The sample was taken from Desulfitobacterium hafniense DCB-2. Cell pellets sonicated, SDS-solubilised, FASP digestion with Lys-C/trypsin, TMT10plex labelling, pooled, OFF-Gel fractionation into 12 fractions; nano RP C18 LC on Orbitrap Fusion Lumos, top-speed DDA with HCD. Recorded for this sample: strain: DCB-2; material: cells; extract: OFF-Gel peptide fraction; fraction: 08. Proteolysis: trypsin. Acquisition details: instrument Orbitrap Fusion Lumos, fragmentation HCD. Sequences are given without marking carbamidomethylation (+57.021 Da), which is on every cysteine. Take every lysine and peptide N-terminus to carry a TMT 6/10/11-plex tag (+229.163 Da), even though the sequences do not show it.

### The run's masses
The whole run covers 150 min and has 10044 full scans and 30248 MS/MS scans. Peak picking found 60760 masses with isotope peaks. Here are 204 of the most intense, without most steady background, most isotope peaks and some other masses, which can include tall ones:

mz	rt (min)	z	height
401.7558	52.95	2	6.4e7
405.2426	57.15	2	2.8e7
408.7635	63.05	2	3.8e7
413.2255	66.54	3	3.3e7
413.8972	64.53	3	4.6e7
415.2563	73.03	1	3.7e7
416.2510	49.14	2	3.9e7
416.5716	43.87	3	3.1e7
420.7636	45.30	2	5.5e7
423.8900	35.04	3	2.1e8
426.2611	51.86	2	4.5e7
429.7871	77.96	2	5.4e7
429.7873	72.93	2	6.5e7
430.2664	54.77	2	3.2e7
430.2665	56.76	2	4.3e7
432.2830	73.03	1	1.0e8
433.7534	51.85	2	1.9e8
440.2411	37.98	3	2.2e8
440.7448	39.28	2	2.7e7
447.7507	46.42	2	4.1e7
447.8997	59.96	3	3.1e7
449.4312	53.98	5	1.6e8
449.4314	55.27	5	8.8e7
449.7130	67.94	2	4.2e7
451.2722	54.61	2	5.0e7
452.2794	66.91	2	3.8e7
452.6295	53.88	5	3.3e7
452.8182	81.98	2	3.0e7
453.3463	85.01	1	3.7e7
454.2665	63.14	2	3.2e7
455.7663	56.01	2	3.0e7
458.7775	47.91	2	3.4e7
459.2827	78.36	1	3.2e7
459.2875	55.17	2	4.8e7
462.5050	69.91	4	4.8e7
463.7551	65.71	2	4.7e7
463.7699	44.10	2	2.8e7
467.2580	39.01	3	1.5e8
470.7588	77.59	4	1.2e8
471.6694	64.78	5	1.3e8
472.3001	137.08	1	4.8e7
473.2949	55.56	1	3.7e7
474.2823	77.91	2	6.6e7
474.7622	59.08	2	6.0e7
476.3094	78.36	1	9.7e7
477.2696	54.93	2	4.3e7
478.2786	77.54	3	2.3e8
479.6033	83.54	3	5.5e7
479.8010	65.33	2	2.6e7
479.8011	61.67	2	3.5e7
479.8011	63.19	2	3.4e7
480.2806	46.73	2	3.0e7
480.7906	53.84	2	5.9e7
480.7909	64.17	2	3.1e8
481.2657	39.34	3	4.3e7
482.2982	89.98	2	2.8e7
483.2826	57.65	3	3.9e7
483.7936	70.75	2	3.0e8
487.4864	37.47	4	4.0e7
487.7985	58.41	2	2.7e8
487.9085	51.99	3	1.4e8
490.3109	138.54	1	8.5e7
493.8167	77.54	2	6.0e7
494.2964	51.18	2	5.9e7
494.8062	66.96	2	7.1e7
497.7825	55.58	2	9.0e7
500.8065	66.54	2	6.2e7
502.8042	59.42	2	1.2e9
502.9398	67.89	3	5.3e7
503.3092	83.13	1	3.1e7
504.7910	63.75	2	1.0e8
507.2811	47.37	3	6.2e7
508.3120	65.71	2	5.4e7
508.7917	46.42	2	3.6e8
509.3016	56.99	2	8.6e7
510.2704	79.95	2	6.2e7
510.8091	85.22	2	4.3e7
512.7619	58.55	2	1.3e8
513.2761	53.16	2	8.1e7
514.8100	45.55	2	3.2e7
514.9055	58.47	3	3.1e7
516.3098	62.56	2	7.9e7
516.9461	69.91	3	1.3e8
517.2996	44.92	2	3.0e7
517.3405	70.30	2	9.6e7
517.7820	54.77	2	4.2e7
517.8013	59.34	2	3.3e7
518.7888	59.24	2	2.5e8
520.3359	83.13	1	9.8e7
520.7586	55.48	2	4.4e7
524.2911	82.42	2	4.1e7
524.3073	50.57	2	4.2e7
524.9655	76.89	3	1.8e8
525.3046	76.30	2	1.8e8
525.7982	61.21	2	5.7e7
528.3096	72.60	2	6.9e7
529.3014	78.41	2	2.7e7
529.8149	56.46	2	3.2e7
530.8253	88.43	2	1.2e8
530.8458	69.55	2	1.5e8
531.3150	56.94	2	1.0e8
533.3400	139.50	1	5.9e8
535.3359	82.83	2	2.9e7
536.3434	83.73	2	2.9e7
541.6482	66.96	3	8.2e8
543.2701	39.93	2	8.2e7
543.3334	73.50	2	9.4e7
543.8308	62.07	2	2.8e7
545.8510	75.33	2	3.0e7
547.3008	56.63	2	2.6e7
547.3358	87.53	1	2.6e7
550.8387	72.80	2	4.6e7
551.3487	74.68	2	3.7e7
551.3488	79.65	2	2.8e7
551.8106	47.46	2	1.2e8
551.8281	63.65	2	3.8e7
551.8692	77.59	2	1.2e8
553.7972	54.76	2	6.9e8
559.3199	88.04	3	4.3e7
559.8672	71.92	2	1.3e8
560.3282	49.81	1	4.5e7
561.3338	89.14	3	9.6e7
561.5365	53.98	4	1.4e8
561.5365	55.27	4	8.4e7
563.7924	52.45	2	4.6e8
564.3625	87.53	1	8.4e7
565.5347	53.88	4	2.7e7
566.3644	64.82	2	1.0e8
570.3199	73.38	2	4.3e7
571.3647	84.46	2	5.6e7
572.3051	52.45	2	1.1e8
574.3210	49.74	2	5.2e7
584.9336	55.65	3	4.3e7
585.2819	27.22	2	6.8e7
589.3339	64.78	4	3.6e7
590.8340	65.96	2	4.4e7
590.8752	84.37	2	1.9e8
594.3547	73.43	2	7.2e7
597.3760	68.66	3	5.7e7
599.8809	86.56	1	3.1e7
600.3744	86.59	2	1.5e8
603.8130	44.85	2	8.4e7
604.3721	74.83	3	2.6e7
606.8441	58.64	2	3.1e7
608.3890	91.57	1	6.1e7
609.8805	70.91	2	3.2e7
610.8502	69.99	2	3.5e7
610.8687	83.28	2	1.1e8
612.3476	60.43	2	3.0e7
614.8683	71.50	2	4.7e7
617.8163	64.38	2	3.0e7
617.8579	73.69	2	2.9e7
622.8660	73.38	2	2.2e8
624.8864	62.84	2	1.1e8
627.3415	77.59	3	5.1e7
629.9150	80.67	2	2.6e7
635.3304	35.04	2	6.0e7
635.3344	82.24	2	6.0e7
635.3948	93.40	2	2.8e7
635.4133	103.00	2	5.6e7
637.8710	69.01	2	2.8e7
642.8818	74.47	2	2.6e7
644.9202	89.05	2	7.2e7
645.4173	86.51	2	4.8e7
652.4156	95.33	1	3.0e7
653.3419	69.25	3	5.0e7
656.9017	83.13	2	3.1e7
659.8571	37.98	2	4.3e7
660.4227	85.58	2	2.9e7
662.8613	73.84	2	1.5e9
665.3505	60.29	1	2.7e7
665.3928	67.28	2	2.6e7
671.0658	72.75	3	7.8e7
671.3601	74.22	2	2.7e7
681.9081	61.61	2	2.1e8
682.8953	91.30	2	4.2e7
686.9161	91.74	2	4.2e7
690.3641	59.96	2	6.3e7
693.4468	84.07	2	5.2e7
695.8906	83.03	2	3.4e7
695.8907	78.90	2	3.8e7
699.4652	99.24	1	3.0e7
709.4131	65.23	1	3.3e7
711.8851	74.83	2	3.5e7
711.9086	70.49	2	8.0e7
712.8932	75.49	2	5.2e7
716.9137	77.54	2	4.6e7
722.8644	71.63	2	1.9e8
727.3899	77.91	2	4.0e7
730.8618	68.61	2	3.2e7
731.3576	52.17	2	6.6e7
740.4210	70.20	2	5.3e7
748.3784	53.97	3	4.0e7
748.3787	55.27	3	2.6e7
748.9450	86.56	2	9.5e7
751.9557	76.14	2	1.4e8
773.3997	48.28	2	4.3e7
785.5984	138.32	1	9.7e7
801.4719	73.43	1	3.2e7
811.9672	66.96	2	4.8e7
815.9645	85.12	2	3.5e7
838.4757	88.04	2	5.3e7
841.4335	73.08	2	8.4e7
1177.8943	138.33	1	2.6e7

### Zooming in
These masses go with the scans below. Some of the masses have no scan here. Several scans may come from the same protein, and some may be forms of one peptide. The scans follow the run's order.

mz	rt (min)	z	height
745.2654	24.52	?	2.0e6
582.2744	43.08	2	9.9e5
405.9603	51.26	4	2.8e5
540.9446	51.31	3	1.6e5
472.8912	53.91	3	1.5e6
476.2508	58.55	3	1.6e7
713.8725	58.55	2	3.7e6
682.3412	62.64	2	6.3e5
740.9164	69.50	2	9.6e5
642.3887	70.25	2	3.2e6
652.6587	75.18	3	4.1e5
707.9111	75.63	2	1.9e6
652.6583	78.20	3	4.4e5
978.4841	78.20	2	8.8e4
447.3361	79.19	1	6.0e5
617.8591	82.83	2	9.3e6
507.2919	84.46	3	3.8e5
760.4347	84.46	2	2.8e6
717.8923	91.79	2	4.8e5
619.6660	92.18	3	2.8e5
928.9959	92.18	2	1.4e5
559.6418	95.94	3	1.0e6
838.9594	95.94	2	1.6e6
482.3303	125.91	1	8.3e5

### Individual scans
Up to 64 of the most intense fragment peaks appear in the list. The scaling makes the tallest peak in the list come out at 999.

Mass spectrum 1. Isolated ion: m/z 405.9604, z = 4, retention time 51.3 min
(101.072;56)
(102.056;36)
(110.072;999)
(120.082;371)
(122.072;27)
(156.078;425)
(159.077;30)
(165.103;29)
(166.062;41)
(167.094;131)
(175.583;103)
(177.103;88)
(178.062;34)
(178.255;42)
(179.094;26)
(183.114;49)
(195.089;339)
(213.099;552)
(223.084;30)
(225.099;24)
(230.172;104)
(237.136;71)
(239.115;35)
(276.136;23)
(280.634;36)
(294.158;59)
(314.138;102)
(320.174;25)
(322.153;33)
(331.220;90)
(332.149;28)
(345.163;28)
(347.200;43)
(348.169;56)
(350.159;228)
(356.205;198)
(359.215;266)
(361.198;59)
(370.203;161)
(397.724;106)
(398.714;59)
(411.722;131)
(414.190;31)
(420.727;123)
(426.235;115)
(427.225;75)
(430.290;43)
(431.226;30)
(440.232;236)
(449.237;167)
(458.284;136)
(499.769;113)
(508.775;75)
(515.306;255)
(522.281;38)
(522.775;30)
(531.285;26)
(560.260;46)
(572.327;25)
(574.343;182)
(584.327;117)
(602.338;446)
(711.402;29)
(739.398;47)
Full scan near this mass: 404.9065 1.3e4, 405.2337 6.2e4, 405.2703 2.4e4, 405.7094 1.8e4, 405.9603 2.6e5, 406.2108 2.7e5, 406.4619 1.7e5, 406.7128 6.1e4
Top candidate: EVGSHTGFQVHGH
Confidence: 99%
Competing matches: -
Protein: Ferric uptake regulator, Fur family (Dhaf_4078, B8FT71)
Ion assignments:
156.078 → y1
213.099 → y2
350.159 → y3
175.583 → y3++
359.215 → b1
458.284 → b2
515.306 → b3
602.338 → b4
739.398 → b5
370.203 → b5++
420.727 → b6++
449.237 → b7++
522.775 → b8++
195.089 → y2-H2O
332.149 → y3-H2O
560.260 → y5-NH3
280.634 → y5-NH3++
584.327 → b4-H2O
361.198 → b5-H2O++
411.722 → b6-H2O++
440.232 → b7-H2O++
331.220 → a1
430.290 → a2
574.343 → a4
711.402 → a5
159.077 → int(TG)
225.099 → int(SH)
237.136 → int(VH)
239.115 → int(HT)
276.136 → int(FQ)
294.158 → int(VHG)
101.072 → imm(Q)
102.056 → imm(E)
110.072 → imm(H)
120.082 → imm(F)
230.172 → tag ion

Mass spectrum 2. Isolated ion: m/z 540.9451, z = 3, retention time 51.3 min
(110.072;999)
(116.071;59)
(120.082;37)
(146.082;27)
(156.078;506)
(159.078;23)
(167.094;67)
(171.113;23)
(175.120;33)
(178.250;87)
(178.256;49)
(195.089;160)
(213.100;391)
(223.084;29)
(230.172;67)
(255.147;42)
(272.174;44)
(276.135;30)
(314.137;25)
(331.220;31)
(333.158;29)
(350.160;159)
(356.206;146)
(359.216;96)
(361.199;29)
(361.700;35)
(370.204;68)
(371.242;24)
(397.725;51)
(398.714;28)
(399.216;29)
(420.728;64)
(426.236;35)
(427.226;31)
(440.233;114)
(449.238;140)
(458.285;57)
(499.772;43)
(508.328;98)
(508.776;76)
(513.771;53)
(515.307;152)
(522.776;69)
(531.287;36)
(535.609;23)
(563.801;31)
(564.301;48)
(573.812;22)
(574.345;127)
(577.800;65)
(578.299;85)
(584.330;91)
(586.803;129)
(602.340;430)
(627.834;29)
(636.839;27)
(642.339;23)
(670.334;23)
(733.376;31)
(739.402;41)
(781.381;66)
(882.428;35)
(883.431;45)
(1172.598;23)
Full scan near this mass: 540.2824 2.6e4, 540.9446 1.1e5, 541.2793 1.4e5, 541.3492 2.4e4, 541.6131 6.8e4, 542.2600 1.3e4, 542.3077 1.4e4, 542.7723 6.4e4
Same neutral mass as scan 1, at another charge and at about the same time. Recurring here: that scan's b5, b5++, b6++, b7++, b8++, y1, y2 and y3.
Top candidate: EVGSHTGFQVHGH
Confidence: 99%
Competing matches: -
Protein: Ferric uptake regulator, Fur family (Dhaf_4078, B8FT71)
Ion assignments:
156.078 → y1
213.100 → y2
350.160 → y3
781.381 → y7
882.428 → y8
359.216 → b1
458.285 → b2
515.307 → b3
602.340 → b4
739.402 → b5
370.204 → b5++
420.728 → b6++
449.238 → b7++
522.776 → b8++
1172.598 → b9
586.803 → b9++
733.376 → b12++
195.089 → y2-H2O
584.330 → b4-H2O
361.199 → b5-H2O++
440.233 → b7-H2O++
513.771 → b8-H2O++
577.800 → b9-H2O++
331.220 → a1
574.345 → a4
159.078 → int(TG)
276.135 → int(FQ)
333.158 → int(GFQ)
110.072 → imm(H)
120.082 → imm(F)
230.172 → tag ion
578.299 → b9-H2O++ 13C

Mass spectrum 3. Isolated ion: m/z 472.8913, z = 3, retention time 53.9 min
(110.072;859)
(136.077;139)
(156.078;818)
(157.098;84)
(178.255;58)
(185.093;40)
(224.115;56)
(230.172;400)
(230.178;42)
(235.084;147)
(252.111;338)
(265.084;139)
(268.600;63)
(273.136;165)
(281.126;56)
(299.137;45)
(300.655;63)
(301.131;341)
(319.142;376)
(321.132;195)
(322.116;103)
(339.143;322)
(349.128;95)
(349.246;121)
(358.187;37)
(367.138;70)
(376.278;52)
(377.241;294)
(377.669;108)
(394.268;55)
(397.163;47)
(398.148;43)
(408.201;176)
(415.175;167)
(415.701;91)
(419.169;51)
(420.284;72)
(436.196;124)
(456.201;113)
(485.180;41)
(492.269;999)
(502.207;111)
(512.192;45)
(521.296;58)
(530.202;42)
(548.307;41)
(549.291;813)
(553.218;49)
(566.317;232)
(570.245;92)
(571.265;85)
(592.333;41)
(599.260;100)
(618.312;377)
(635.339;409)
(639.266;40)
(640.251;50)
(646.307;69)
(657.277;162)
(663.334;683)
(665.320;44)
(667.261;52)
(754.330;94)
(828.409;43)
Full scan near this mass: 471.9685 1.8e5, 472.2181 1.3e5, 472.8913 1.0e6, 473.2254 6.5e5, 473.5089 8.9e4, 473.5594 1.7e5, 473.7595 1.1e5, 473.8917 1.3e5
Top candidate: FDGNPSNHYH
Confidence: 99%
Competing matches: -
Protein: Ferric uptake regulator, Fur family (Dhaf_4078, B8FT71)
Ion assignments:
156.078 → y1
319.142 → y2
456.201 → y3
570.245 → y4
657.277 → y5
754.330 → y6
377.669 → y6++
377.241 → b1
492.269 → b2
549.291 → b3
663.334 → b4
301.131 → y2-H2O
553.218 → y4-NH3
639.266 → y5-H2O
640.251 → y5-NH3
646.307 → b4-NH3
349.246 → a1
521.296 → a3
635.339 → a4
157.098 → int(PS-CO)
185.093 → int(PS)
224.115 → int(NH-CO)
252.111 → int(NH)
281.126 → int(NPS-H2O)
299.137 → int(NPS)
321.132 → int(SNH-H2O)
339.143 → int(SNH)
415.175 → int(NHY)
436.196 → int(PSNH)
502.207 → int(SNHY)
599.260 → int(PSNHY)
110.072 → imm(H)
136.077 → imm(Y)
230.172 → tag ion

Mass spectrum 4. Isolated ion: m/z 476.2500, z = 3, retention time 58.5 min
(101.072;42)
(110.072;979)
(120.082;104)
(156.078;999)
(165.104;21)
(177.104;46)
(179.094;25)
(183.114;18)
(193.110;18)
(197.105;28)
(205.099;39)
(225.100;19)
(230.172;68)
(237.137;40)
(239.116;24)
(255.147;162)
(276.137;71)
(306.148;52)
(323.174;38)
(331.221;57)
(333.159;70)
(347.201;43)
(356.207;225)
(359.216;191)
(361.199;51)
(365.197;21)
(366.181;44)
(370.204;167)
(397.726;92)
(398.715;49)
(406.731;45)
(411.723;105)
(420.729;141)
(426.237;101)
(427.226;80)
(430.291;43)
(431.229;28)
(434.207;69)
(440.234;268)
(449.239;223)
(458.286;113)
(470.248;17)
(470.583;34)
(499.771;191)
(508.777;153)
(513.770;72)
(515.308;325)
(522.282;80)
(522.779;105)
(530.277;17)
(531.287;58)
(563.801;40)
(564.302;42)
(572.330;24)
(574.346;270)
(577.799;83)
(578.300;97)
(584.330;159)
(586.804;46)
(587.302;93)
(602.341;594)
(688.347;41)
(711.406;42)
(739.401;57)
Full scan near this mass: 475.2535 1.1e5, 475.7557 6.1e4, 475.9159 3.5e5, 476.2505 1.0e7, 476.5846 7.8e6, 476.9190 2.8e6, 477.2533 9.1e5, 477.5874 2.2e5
Compared with scan 1, the neutral mass is about 194.08 Da lighter. Shared peaks include scan 1's b3, b4, b5, b5++, b6++, b7++, b8++ and y1.
Top candidate: EVGSHTGFQVH
Confidence: 99%
Competing matches: -
Protein: Ferric uptake regulator, Fur family (Dhaf_4078, B8FT71)
Ion assignments:
156.078 → y1
255.147 → y2
530.277 → y4
587.302 → y5
688.347 → y6
359.216 → b1
458.286 → b2
515.308 → b3
602.341 → b4
739.401 → b5
370.204 → b5++
420.729 → b6++
449.239 → b7++
522.779 → b8++
586.804 → b9++
237.137 → y2-H2O
365.197 → y3-H2O
366.181 → y3-NH3
584.330 → b4-H2O
361.199 → b5-H2O++
411.723 → b6-H2O++
440.234 → b7-H2O++
513.770 → b8-H2O++
577.799 → b9-H2O++
331.221 → a1
430.291 → a2
574.346 → a4
711.406 → a5
470.248 → precursor-H2O+++
177.104 → int(GF-CO)
197.105 → int(SH-CO)
205.099 → int(GF)
225.100 → int(SH)
239.116 → int(HT)
276.137 → int(FQ)
306.148 → int(TGF)
333.159 → int(GFQ)
434.207 → int(TGFQ)
101.072 → imm(Q)
110.072 → imm(H)
120.082 → imm(F)
230.172 → tag ion
578.300 → b9-H2O++ 13C

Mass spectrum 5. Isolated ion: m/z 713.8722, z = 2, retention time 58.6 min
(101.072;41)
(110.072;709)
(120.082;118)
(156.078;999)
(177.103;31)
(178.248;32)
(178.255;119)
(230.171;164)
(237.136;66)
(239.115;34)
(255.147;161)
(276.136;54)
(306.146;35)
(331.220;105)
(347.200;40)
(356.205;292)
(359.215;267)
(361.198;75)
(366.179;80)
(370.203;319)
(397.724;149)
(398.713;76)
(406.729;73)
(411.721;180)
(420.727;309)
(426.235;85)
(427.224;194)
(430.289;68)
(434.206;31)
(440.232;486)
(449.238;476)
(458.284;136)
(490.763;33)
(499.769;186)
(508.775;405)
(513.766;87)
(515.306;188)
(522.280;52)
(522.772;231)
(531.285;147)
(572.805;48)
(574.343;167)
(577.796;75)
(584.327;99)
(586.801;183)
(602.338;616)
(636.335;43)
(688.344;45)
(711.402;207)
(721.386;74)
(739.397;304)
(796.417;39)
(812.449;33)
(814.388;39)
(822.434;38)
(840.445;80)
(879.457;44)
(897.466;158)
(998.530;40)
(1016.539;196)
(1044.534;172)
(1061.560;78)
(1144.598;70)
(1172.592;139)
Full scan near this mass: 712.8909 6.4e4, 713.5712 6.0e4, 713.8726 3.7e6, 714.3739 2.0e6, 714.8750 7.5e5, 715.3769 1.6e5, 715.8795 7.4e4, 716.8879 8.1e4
The same neutral mass as scan 4, at another charge and at about the same time. The peaks in common include that scan's b5++, b6++, b7++, b8++, b9++, y1, y2 and y6.
Top candidate: EVGSHTGFQVH
Confidence: 99%
Competing matches: -
Protein: Ferric uptake regulator, Fur family (Dhaf_4078, B8FT71)
Ion assignments:
156.078 → y1
255.147 → y2
688.344 → y6
359.215 → b1
458.284 → b2
515.306 → b3
602.338 → b4
739.397 → b5
370.203 → b5++
840.445 → b6
420.727 → b6++
897.466 → b7
449.238 → b7++
1044.534 → b8
522.772 → b8++
1172.592 → b9
586.801 → b9++
636.335 → b10++
237.136 → y2-H2O
366.179 → y3-NH3
584.327 → b4-H2O
721.386 → b5-H2O
361.198 → b5-H2O++
822.434 → b6-H2O
411.721 → b6-H2O++
879.457 → b7-H2O
440.232 → b7-H2O++
513.766 → b8-H2O++
577.796 → b9-H2O++
331.220 → a1
430.289 → a2
574.343 → a4
711.402 → a5
812.449 → a6
1016.539 → a8
1144.598 → a9
239.115 → int(HT)
276.136 → int(FQ)
306.146 → int(TGF)
434.206 → int(TGFQ)
101.072 → imm(Q)
110.072 → imm(H)
120.082 → imm(F)
230.171 → tag ion

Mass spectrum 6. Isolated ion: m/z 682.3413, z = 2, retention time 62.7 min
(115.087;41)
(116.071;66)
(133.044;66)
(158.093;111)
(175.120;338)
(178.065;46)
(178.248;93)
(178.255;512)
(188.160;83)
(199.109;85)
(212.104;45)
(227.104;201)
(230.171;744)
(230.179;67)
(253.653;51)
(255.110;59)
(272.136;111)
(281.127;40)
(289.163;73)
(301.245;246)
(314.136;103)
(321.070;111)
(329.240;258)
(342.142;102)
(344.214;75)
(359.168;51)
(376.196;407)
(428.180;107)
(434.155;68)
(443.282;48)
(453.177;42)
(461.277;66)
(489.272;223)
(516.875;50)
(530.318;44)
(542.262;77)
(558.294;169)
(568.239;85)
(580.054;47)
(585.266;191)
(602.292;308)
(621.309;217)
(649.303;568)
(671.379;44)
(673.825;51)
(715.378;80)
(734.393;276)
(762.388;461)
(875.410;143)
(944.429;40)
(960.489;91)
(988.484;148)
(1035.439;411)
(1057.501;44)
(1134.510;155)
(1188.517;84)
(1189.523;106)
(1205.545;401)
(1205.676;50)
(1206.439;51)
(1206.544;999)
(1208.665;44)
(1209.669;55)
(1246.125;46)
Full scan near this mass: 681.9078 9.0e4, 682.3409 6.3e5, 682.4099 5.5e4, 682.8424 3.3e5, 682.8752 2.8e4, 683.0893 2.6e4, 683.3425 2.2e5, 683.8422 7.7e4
Top candidate: VCCLPESNR
Confidence: 99%
Competing matches: -
Protein: UPF0251 protein Dhaf_1981 (Dhaf_1981, B8FRA6) (or a close relative)
Ion assignments:
175.120 → y1
289.163 → y2
376.196 → y3
602.292 → y5
715.378 → y6
875.410 → y7
1035.439 → y8
329.240 → b1
489.272 → b2
649.303 → b3
762.388 → b4
988.484 → b6
158.093 → y1-NH3
272.136 → y2-NH3
359.168 → y3-NH3
585.266 → y5-NH3
1057.501 → b7-H2O
301.245 → a1
461.277 → a2
621.309 → a3
734.393 → a4
960.489 → a6
673.825 → precursor-NH3++
199.109 → int(PE-CO)
227.104 → int(PE)
314.136 → int(PES)
321.070 → int(CC)
428.180 → int(PESN)
434.155 → int(CCL)
133.044 → imm(C(cam))
230.171 → tag ion

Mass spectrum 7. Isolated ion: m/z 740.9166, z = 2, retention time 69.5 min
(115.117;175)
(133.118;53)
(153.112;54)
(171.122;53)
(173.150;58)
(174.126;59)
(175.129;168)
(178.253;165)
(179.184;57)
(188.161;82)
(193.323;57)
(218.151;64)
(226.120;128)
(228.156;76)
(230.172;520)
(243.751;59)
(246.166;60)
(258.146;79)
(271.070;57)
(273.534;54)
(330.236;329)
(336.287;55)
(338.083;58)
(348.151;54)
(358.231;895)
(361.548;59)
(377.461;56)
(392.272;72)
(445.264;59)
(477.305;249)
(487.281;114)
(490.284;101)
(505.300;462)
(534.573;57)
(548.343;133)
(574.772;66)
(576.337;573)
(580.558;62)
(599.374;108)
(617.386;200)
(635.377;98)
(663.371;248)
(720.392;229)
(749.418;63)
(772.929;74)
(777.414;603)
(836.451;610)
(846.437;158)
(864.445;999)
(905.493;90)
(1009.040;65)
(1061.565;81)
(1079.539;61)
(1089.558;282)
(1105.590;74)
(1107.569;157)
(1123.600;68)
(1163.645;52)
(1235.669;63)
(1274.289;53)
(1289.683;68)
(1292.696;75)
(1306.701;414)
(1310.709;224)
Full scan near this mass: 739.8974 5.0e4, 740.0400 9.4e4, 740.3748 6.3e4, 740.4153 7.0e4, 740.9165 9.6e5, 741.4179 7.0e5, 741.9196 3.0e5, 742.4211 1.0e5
Top candidate: QFASGGSP[+15.9949]QK
Confidence: 75%
Competing matches: -
Protein: Small ribosomal subunit protein uS12 (rpsL, B8G1W1), if the peptide is right
Ion assignments:
617.386 → y3
905.493 → y7
1123.600 → y9
358.231 → b1
505.300 → b2
576.337 → b3
663.371 → b4
720.392 → b5
777.414 → b6
864.445 → b7
599.374 → y3-H2O
1105.590 → y9-H2O
846.437 → b7-H2O
330.236 → a1
477.305 → a2
548.343 → a3
635.377 → a4
749.418 → a6
836.451 → a7
230.172 → tag ion

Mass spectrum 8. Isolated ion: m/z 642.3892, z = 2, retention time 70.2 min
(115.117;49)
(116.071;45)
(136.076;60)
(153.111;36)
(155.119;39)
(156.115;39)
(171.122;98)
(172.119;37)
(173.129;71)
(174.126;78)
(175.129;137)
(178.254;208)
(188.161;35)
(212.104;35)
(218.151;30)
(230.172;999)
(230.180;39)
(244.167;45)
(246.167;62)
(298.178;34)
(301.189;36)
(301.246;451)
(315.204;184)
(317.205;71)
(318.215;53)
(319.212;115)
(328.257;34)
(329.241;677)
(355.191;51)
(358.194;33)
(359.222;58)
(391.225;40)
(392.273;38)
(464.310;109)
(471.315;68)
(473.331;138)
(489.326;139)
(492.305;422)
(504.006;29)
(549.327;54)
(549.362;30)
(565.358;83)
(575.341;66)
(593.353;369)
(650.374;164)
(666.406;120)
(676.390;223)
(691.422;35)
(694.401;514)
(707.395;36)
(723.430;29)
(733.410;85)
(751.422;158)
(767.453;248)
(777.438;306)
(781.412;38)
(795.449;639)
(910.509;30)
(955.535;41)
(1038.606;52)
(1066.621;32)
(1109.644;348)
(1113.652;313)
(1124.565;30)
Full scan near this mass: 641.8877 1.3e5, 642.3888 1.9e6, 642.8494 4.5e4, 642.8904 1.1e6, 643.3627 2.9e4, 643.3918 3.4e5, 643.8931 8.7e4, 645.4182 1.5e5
Top candidate: VYTTTP[+15.9949]K
Confidence: 90%
Competing matches: -
Protein: Small ribosomal subunit protein uS12 (rpsL, B8G1W1)
Ion assignments:
489.326 → y2
691.422 → y4
955.535 → y6
329.241 → b1
492.305 → b2
593.353 → b3
694.401 → b4
795.449 → b5
471.315 → y2-H2O
575.341 → b3-H2O
676.390 → b4-H2O
777.438 → b5-H2O
301.246 → a1
464.310 → a2
565.358 → a3
666.406 → a4
767.453 → a5
136.076 → imm(Y)
230.172 → tag ion

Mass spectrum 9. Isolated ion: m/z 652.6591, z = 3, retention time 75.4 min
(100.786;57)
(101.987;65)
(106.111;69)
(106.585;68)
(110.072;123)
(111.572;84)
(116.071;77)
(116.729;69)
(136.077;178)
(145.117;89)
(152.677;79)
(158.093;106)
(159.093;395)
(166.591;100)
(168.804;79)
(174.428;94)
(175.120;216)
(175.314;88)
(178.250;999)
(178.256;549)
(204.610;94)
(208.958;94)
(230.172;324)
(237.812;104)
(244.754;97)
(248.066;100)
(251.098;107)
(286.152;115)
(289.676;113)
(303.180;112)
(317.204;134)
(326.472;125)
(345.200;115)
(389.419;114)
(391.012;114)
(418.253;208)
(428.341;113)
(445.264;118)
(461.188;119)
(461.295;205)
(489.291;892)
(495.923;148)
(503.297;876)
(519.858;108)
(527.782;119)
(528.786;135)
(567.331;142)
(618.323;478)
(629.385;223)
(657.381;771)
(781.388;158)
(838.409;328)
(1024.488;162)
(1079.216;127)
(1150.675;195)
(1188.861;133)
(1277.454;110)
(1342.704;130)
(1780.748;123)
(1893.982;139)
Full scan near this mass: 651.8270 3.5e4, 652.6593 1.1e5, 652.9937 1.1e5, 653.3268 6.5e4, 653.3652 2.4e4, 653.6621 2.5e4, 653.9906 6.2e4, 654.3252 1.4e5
Top candidate: STAPAM[+15.9949]QWGYN[+0.9840]SLQR
Confidence: 99%
Competing matches: -
Protein: Small ribosomal subunit protein uS12 (rpsL, B8G1W1)
Ion assignments:
175.120 → y1
303.180 → y2
503.297 → y4
618.323 → y5
781.388 → y6
838.409 → y7
1024.488 → y8
317.204 → b1
418.253 → b2
489.291 → b3
657.381 → b5
158.093 → y1-NH3
286.152 → y2-NH3
461.295 → a3
629.385 → a5
136.077 → imm(Y)
159.093 → imm(W)
230.172 → tag ion

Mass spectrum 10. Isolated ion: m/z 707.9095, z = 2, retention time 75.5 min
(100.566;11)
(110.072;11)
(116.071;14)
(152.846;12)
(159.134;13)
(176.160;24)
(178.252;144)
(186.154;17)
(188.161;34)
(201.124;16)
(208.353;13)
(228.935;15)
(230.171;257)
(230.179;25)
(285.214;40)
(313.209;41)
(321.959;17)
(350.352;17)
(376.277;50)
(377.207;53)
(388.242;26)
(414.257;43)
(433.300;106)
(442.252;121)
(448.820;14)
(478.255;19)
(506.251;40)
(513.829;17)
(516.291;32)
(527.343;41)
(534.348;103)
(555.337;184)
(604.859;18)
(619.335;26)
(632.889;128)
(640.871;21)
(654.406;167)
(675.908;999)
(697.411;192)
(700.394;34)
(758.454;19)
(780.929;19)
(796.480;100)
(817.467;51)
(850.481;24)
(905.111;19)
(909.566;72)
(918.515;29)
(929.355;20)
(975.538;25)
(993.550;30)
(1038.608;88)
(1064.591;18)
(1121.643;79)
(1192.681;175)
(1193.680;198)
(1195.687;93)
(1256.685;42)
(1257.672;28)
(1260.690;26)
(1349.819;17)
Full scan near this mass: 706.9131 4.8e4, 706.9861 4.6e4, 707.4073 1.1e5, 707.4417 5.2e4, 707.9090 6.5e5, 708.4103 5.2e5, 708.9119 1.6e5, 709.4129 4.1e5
Top candidate: M[+15.9949]ELVYTGK
Confidence: 99%
Competing matches: -
Protein: phosphoribosylaminoimidazolesuccinocarboxamide synthase (Dhaf_0799, B8FWX6)
Ion assignments:
376.277 → y1
433.300 → y2
534.348 → y3
697.411 → y4
796.480 → y5
909.566 → y6
1038.608 → y7
377.207 → b1
506.251 → b2
619.335 → b3
442.252 → b2-CH4SO
555.337 → b3-CH4SO
654.406 → b4-CH4SO
700.394 → b4-H2O
817.467 → b5-CH4SO
918.515 → b6-CH4SO
975.538 → b7-CH4SO
478.255 → a2
675.908 → precursor-CH4SO++
230.171 → tag ion

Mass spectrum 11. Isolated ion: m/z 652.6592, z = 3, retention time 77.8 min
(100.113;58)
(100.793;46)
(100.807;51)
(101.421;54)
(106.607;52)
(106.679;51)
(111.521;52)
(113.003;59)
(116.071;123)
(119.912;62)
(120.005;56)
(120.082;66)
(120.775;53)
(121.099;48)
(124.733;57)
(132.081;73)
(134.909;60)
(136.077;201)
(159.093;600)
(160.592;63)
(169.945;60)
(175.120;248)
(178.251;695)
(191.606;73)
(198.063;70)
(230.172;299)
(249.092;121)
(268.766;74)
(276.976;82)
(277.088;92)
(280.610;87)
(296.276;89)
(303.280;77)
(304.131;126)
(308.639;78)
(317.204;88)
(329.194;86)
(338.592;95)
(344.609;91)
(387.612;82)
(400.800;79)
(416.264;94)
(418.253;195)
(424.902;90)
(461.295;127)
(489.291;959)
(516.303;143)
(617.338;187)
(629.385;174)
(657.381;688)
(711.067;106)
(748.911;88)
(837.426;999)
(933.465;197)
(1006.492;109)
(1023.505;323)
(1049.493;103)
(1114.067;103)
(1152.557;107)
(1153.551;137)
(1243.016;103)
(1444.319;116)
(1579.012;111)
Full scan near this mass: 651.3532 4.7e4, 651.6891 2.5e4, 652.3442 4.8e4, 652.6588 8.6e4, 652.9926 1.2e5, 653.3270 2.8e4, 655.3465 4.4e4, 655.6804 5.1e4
The same precursor as scan 9, but 2 min later. A modification may sit on another residue here, which would move the fragments between the two sites. Recurring here: that scan's b1, b2, b3, b5 and y1.
Top candidate: STAPAM[+15.9949]Q[+0.9840]WGYNSLQR
Confidence: 90%
Competing matches: -
Protein: Small ribosomal subunit protein uS12 (rpsL, B8G1W1)
Ion assignments:
175.120 → y1
416.264 → y3
617.338 → y5
837.426 → y7
1023.505 → y8
1152.557 → y9
317.204 → b1
418.253 → b2
489.291 → b3
657.381 → b5
933.465 → b7
461.295 → a3
629.385 → a5
249.092 → int(M[+15.9949]Q[+0.9840]-CO)
277.088 → int(M[+15.9949]Q[+0.9840])
136.077 → imm(Y)
159.093 → imm(W)
230.172 → tag ion
1153.551 → y9 13C

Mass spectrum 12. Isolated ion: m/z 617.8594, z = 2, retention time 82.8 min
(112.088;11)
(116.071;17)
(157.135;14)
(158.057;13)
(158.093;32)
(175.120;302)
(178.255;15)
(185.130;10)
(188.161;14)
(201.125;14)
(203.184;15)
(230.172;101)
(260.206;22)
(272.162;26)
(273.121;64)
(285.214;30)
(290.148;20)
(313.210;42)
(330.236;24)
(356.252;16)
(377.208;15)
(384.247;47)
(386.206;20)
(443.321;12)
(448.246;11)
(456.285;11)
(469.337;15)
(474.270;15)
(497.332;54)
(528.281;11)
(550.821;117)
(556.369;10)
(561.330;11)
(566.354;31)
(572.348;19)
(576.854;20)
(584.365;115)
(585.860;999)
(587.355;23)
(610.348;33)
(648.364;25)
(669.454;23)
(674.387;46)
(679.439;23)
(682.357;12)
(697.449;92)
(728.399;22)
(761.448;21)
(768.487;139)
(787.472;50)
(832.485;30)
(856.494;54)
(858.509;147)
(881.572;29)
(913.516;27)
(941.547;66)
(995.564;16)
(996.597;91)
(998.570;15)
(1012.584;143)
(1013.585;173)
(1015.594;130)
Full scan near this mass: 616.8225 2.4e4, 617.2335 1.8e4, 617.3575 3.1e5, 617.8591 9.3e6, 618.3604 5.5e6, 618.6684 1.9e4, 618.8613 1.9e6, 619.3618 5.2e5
Top candidate: M[+15.9949]ALSLAIDR
Confidence: 99%
Competing matches: -
Protein: Extracellular solute-binding protein family 5 (Dhaf_3016, B8FZX8)
Ion assignments:
175.120 → y1
290.148 → y2
474.270 → y4
587.355 → y5
674.387 → y6
787.472 → y7
858.509 → y8
377.208 → b1
448.246 → b2
561.330 → b3
648.364 → b4
761.448 → b5
832.485 → b6
158.093 → y1-NH3
273.121 → y2-NH3
386.206 → y3-NH3
384.247 → b2-CH4SO
497.332 → b3-CH4SO
584.365 → b4-CH4SO
697.449 → b5-CH4SO
768.487 → b6-CH4SO
881.572 → b7-CH4SO
996.597 → b8-CH4SO
585.860 → precursor-CH4SO++
272.162 → int(ALS)
112.088 → imm(R-NH3)
230.172 → tag ion

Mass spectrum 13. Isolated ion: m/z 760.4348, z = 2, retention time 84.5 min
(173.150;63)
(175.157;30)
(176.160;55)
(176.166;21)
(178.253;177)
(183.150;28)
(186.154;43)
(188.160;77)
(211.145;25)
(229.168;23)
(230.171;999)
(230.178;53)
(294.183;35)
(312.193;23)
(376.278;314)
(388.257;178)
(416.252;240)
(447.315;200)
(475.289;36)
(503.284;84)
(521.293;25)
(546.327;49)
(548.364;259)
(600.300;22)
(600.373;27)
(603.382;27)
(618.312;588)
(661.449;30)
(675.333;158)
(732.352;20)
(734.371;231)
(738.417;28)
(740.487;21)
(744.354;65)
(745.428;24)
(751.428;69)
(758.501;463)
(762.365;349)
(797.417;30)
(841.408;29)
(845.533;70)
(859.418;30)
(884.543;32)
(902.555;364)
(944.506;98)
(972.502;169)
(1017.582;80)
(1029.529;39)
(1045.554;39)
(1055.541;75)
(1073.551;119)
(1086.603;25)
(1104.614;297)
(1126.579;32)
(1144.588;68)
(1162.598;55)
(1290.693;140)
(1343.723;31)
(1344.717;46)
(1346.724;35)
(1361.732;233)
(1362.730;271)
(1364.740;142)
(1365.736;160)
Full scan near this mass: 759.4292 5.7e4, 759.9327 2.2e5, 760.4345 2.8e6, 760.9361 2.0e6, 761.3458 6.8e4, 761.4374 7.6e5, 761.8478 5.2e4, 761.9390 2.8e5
Top candidate: WSDGSPLTAK
Confidence: 99%
Competing matches: -
Protein: Extracellular solute-binding protein family 5 (Dhaf_3016, B8FZX8)
Ion assignments:
376.278 → y1
447.315 → y2
548.364 → y3
661.449 → y4
758.501 → y5
845.533 → y6
902.555 → y7
1017.582 → y8
1104.614 → y9
416.252 → b1
503.284 → b2
618.312 → b3
675.333 → b4
762.365 → b5
859.418 → b6
972.502 → b7
1073.551 → b8
1144.588 → b9
740.487 → y5-H2O
884.543 → y7-H2O
1086.603 → y9-H2O
600.300 → b3-H2O
744.354 → b5-H2O
841.408 → b6-H2O
1055.541 → b8-H2O
1126.579 → b9-H2O
388.257 → a1
475.289 → a2
734.371 → a5
944.506 → a7
1045.554 → a8
751.428 → precursor-H2O++
183.150 → int(PL-CO)
211.145 → int(PL)
294.183 → int(PLT-H2O)
312.193 → int(PLT)
230.171 → tag ion

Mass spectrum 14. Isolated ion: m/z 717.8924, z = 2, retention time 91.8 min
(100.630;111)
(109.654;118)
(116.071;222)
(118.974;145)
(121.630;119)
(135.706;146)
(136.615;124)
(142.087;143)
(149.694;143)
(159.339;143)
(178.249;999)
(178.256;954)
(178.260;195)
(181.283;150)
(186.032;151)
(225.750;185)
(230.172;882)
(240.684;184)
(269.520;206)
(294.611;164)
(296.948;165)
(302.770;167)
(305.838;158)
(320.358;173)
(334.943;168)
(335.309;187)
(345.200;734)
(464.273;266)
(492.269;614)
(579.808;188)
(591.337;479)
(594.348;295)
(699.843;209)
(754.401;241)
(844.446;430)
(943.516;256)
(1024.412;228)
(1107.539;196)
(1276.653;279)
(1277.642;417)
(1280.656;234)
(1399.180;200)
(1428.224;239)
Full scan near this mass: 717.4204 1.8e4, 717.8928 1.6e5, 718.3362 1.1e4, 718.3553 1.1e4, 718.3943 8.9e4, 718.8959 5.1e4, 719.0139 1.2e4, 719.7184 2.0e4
Top candidate: DFVYSW[+31.9898]K
Confidence: 90%
Competing matches: -
Protein: Extracellular solute-binding protein family 5 (Dhaf_3016, B8FZX8)
Ion assignments:
594.348 → y2
844.446 → y4
943.516 → y5
345.200 → b1
492.269 → b2
591.337 → b3
754.401 → b4
464.273 → a2
230.172 → tag ion

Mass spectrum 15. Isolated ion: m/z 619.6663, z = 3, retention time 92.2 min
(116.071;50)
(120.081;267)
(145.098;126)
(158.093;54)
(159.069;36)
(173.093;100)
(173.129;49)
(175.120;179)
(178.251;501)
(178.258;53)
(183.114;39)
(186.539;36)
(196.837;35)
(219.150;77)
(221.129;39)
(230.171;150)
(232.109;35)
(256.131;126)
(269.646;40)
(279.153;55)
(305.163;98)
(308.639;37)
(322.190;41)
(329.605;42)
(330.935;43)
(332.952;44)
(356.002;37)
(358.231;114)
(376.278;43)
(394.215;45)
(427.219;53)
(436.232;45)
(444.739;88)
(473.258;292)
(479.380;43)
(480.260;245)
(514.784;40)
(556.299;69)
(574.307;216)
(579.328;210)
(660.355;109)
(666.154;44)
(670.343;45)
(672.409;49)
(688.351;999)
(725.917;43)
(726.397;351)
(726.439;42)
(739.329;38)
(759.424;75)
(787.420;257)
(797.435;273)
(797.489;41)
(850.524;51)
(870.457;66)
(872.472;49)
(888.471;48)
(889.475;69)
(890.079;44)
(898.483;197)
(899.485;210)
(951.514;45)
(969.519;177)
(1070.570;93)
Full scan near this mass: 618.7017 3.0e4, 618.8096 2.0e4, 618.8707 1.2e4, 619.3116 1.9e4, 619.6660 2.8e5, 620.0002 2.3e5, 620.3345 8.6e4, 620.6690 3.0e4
Top candidate: QDTNVTATAFVGTFR
Confidence: 99%
Competing matches: -
Protein: Transcriptional regulator, TetR family (Dhaf_2656, B8FW70)
Ion assignments:
175.120 → y1
322.190 → y2
480.260 → y4
579.328 → y5
726.397 → y6
797.435 → y7
898.483 → y8
969.519 → y9
1070.570 → y10
358.231 → b1
473.258 → b2
574.307 → b3
688.351 → b4
787.420 → b5
888.471 → b6
158.093 → y1-NH3
305.163 → y2-NH3
951.514 → y9-H2O
556.299 → b3-H2O
670.343 → b4-H2O
870.457 → b6-H2O
660.355 → a4
759.424 → a5
145.098 → int(TA-CO)
173.093 → int(TA)
120.081 → imm(F)
230.171 → tag ion
899.485 → y8 13C

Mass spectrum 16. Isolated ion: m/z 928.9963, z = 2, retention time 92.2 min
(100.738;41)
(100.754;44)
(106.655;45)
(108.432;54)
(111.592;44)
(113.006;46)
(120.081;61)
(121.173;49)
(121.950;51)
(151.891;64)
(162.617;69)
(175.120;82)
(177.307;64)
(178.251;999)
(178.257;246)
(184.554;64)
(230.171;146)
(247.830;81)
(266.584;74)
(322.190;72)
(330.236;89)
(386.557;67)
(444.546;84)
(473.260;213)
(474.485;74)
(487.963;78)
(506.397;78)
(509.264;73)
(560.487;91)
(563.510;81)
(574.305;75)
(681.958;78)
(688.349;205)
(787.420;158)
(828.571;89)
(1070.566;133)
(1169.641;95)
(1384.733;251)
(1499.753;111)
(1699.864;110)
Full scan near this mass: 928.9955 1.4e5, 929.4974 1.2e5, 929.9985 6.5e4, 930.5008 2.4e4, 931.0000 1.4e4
Same neutral mass as scan 15, at another charge and at about the same time. Recurring here: that scan's b2, b3, b4, b5, y1, y2 and y10.
Top candidate: QDTNVTATAFVGTFR
Confidence: 99%
Competing matches: -
Protein: Transcriptional regulator, TetR family (Dhaf_2656, B8FW70)
Ion assignments:
175.120 → y1
322.190 → y2
1070.566 → y10
1169.641 → y11
1384.733 → y13
1499.753 → y14
473.260 → b2
574.305 → b3
688.349 → b4
787.420 → b5
330.236 → a1
120.081 → imm(F)
230.171 → tag ion

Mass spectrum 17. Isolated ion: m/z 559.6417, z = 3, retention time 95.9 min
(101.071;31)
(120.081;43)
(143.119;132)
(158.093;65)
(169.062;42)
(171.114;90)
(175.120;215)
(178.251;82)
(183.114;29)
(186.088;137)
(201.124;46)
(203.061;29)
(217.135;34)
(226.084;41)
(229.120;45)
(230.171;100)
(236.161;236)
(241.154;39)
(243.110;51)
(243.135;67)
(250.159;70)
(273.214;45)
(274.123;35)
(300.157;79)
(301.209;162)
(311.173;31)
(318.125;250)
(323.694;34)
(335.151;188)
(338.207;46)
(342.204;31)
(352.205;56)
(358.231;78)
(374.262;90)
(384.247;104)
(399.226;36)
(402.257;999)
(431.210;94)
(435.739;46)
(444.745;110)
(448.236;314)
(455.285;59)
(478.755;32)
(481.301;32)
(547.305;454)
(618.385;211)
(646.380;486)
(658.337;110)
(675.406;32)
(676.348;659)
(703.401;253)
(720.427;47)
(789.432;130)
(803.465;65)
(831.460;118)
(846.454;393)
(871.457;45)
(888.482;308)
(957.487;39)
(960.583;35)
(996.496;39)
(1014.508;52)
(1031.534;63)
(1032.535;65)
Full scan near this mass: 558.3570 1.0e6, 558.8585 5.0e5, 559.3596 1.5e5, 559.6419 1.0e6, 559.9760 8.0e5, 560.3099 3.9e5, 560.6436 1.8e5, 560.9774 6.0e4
Top candidate: ATPFGQGLEVICR
Confidence: 99%
Competing matches: -
Protein: phosphoribosylaminoimidazolesuccinocarboxamide synthase (Dhaf_0799, B8FWX6)
Ion assignments:
175.120 → y1
335.151 → y2
448.236 → y3
547.305 → y4
676.348 → y5
789.432 → y6
846.454 → y7
1031.534 → y9
301.209 → b1
402.257 → b2
646.380 → b4
703.401 → b5
831.460 → b6
888.482 → b7
158.093 → y1-NH3
318.125 → y2-NH3
431.210 → y3-NH3
658.337 → y5-H2O
957.487 → y8-NH3
478.755 → y8-H2O++
1014.508 → y9-NH3
384.247 → b2-H2O
481.301 → b3-H2O
871.457 → b7-NH3
273.214 → a1
374.262 → a2
618.385 → a4
675.406 → a5
803.465 → a6
143.119 → int(GL-CO)
171.114 → int(GL)
186.088 → int(GQ)
201.124 → int(EV-CO)
229.120 → int(EV)
243.110 → int(GQG)
243.135 → int(LE)
274.123 → int(IC)
300.157 → int(GLE)
342.204 → int(LEV)
399.226 → int(GLEV)
101.071 → imm(Q)
120.081 → imm(F)
230.171 → tag ion
1032.535 → y9 13C

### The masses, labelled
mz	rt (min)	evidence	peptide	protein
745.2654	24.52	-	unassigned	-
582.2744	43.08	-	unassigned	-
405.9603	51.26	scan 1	EVGSHTGFQVHGH	Ferric uptake regulator, Fur family (B8FT71)
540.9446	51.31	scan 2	EVGSHTGFQVHGH	Ferric uptake regulator, Fur family (B8FT71)
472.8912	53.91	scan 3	FDGNPSNHYH	Ferric uptake regulator, Fur family (B8FT71)
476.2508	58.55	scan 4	EVGSHTGFQVH	Ferric uptake regulator, Fur family (B8FT71)
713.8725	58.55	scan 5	EVGSHTGFQVH	Ferric uptake regulator, Fur family (B8FT71)
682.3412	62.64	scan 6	VCCLPESNR	Dhaf_1981 (or a close relative)
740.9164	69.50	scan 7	QFASGGSP[+15.9949]QK (uncertain)	rpsL, if the peptide is right
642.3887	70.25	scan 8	VYTTTP[+15.9949]K	rpsL
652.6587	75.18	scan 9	STAPAM[+15.9949]QWGYN[+0.9840]SLQR	rpsL
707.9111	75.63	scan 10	M[+15.9949]ELVYTGK	phosphoribosylaminoimidazolesuccinocarboxamide synthase (B8FWX6)
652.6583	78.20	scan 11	STAPAM[+15.9949]Q[+0.9840]WGYNSLQR	rpsL
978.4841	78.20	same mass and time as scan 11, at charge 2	STAPAM[+15.9949]Q[+0.9840]WGYNSLQR	rpsL
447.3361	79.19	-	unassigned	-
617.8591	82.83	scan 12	M[+15.9949]ALSLAIDR	Extracellular solute-binding protein family 5 (B8FZX8)
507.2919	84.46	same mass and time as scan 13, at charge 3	WSDGSPLTAK	Extracellular solute-binding protein family 5 (B8FZX8)
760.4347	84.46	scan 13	WSDGSPLTAK	Extracellular solute-binding protein family 5 (B8FZX8)
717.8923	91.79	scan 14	DFVYSW[+31.9898]K	Extracellular solute-binding protein family 5 (B8FZX8)
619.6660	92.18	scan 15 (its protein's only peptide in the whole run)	QDTNVTATAFVGTFR	Transcriptional regulator, TetR family (B8FW70) (rests on one peptide)
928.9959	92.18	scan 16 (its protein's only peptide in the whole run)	QDTNVTATAFVGTFR	Transcriptional regulator, TetR family (B8FW70) (rests on one peptide)
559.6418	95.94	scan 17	ATPFGQGLEVICR	phosphoribosylaminoimidazolesuccinocarboxamide synthase (B8FWX6)
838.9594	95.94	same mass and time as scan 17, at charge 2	ATPFGQGLEVICR	phosphoribosylaminoimidazolesuccinocarboxamide synthase (B8FWX6)
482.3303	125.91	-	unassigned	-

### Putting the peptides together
- Scans 1, 2, 3, 4 and 5: 3 peptides of Ferric uptake regulator, Fur family (Dhaf_4078, B8FT71). These scans cover residues 81-90 and 112-124 of its 144 residues.
- Scans 8, 9 and 11: 2 peptides of Small ribosomal subunit protein uS12 (rpsL, B8G1W1). These scans cover residues 19-33 and 51-57 of its 140 residues. Scan 7 may belong here too.
- Scans 10 and 17: 2 peptides of phosphoribosylaminoimidazolesuccinocarboxamide synthase (Dhaf_0799, B8FWX6). These scans cover residues 1-8 and 88-100 of its 226 residues.
- Scans 12, 13 and 14: 3 peptides of Extracellular solute-binding protein family 5 (Dhaf_3016, B8FZX8). These scans cover residues 108-124 and 312-320 of its 545 residues.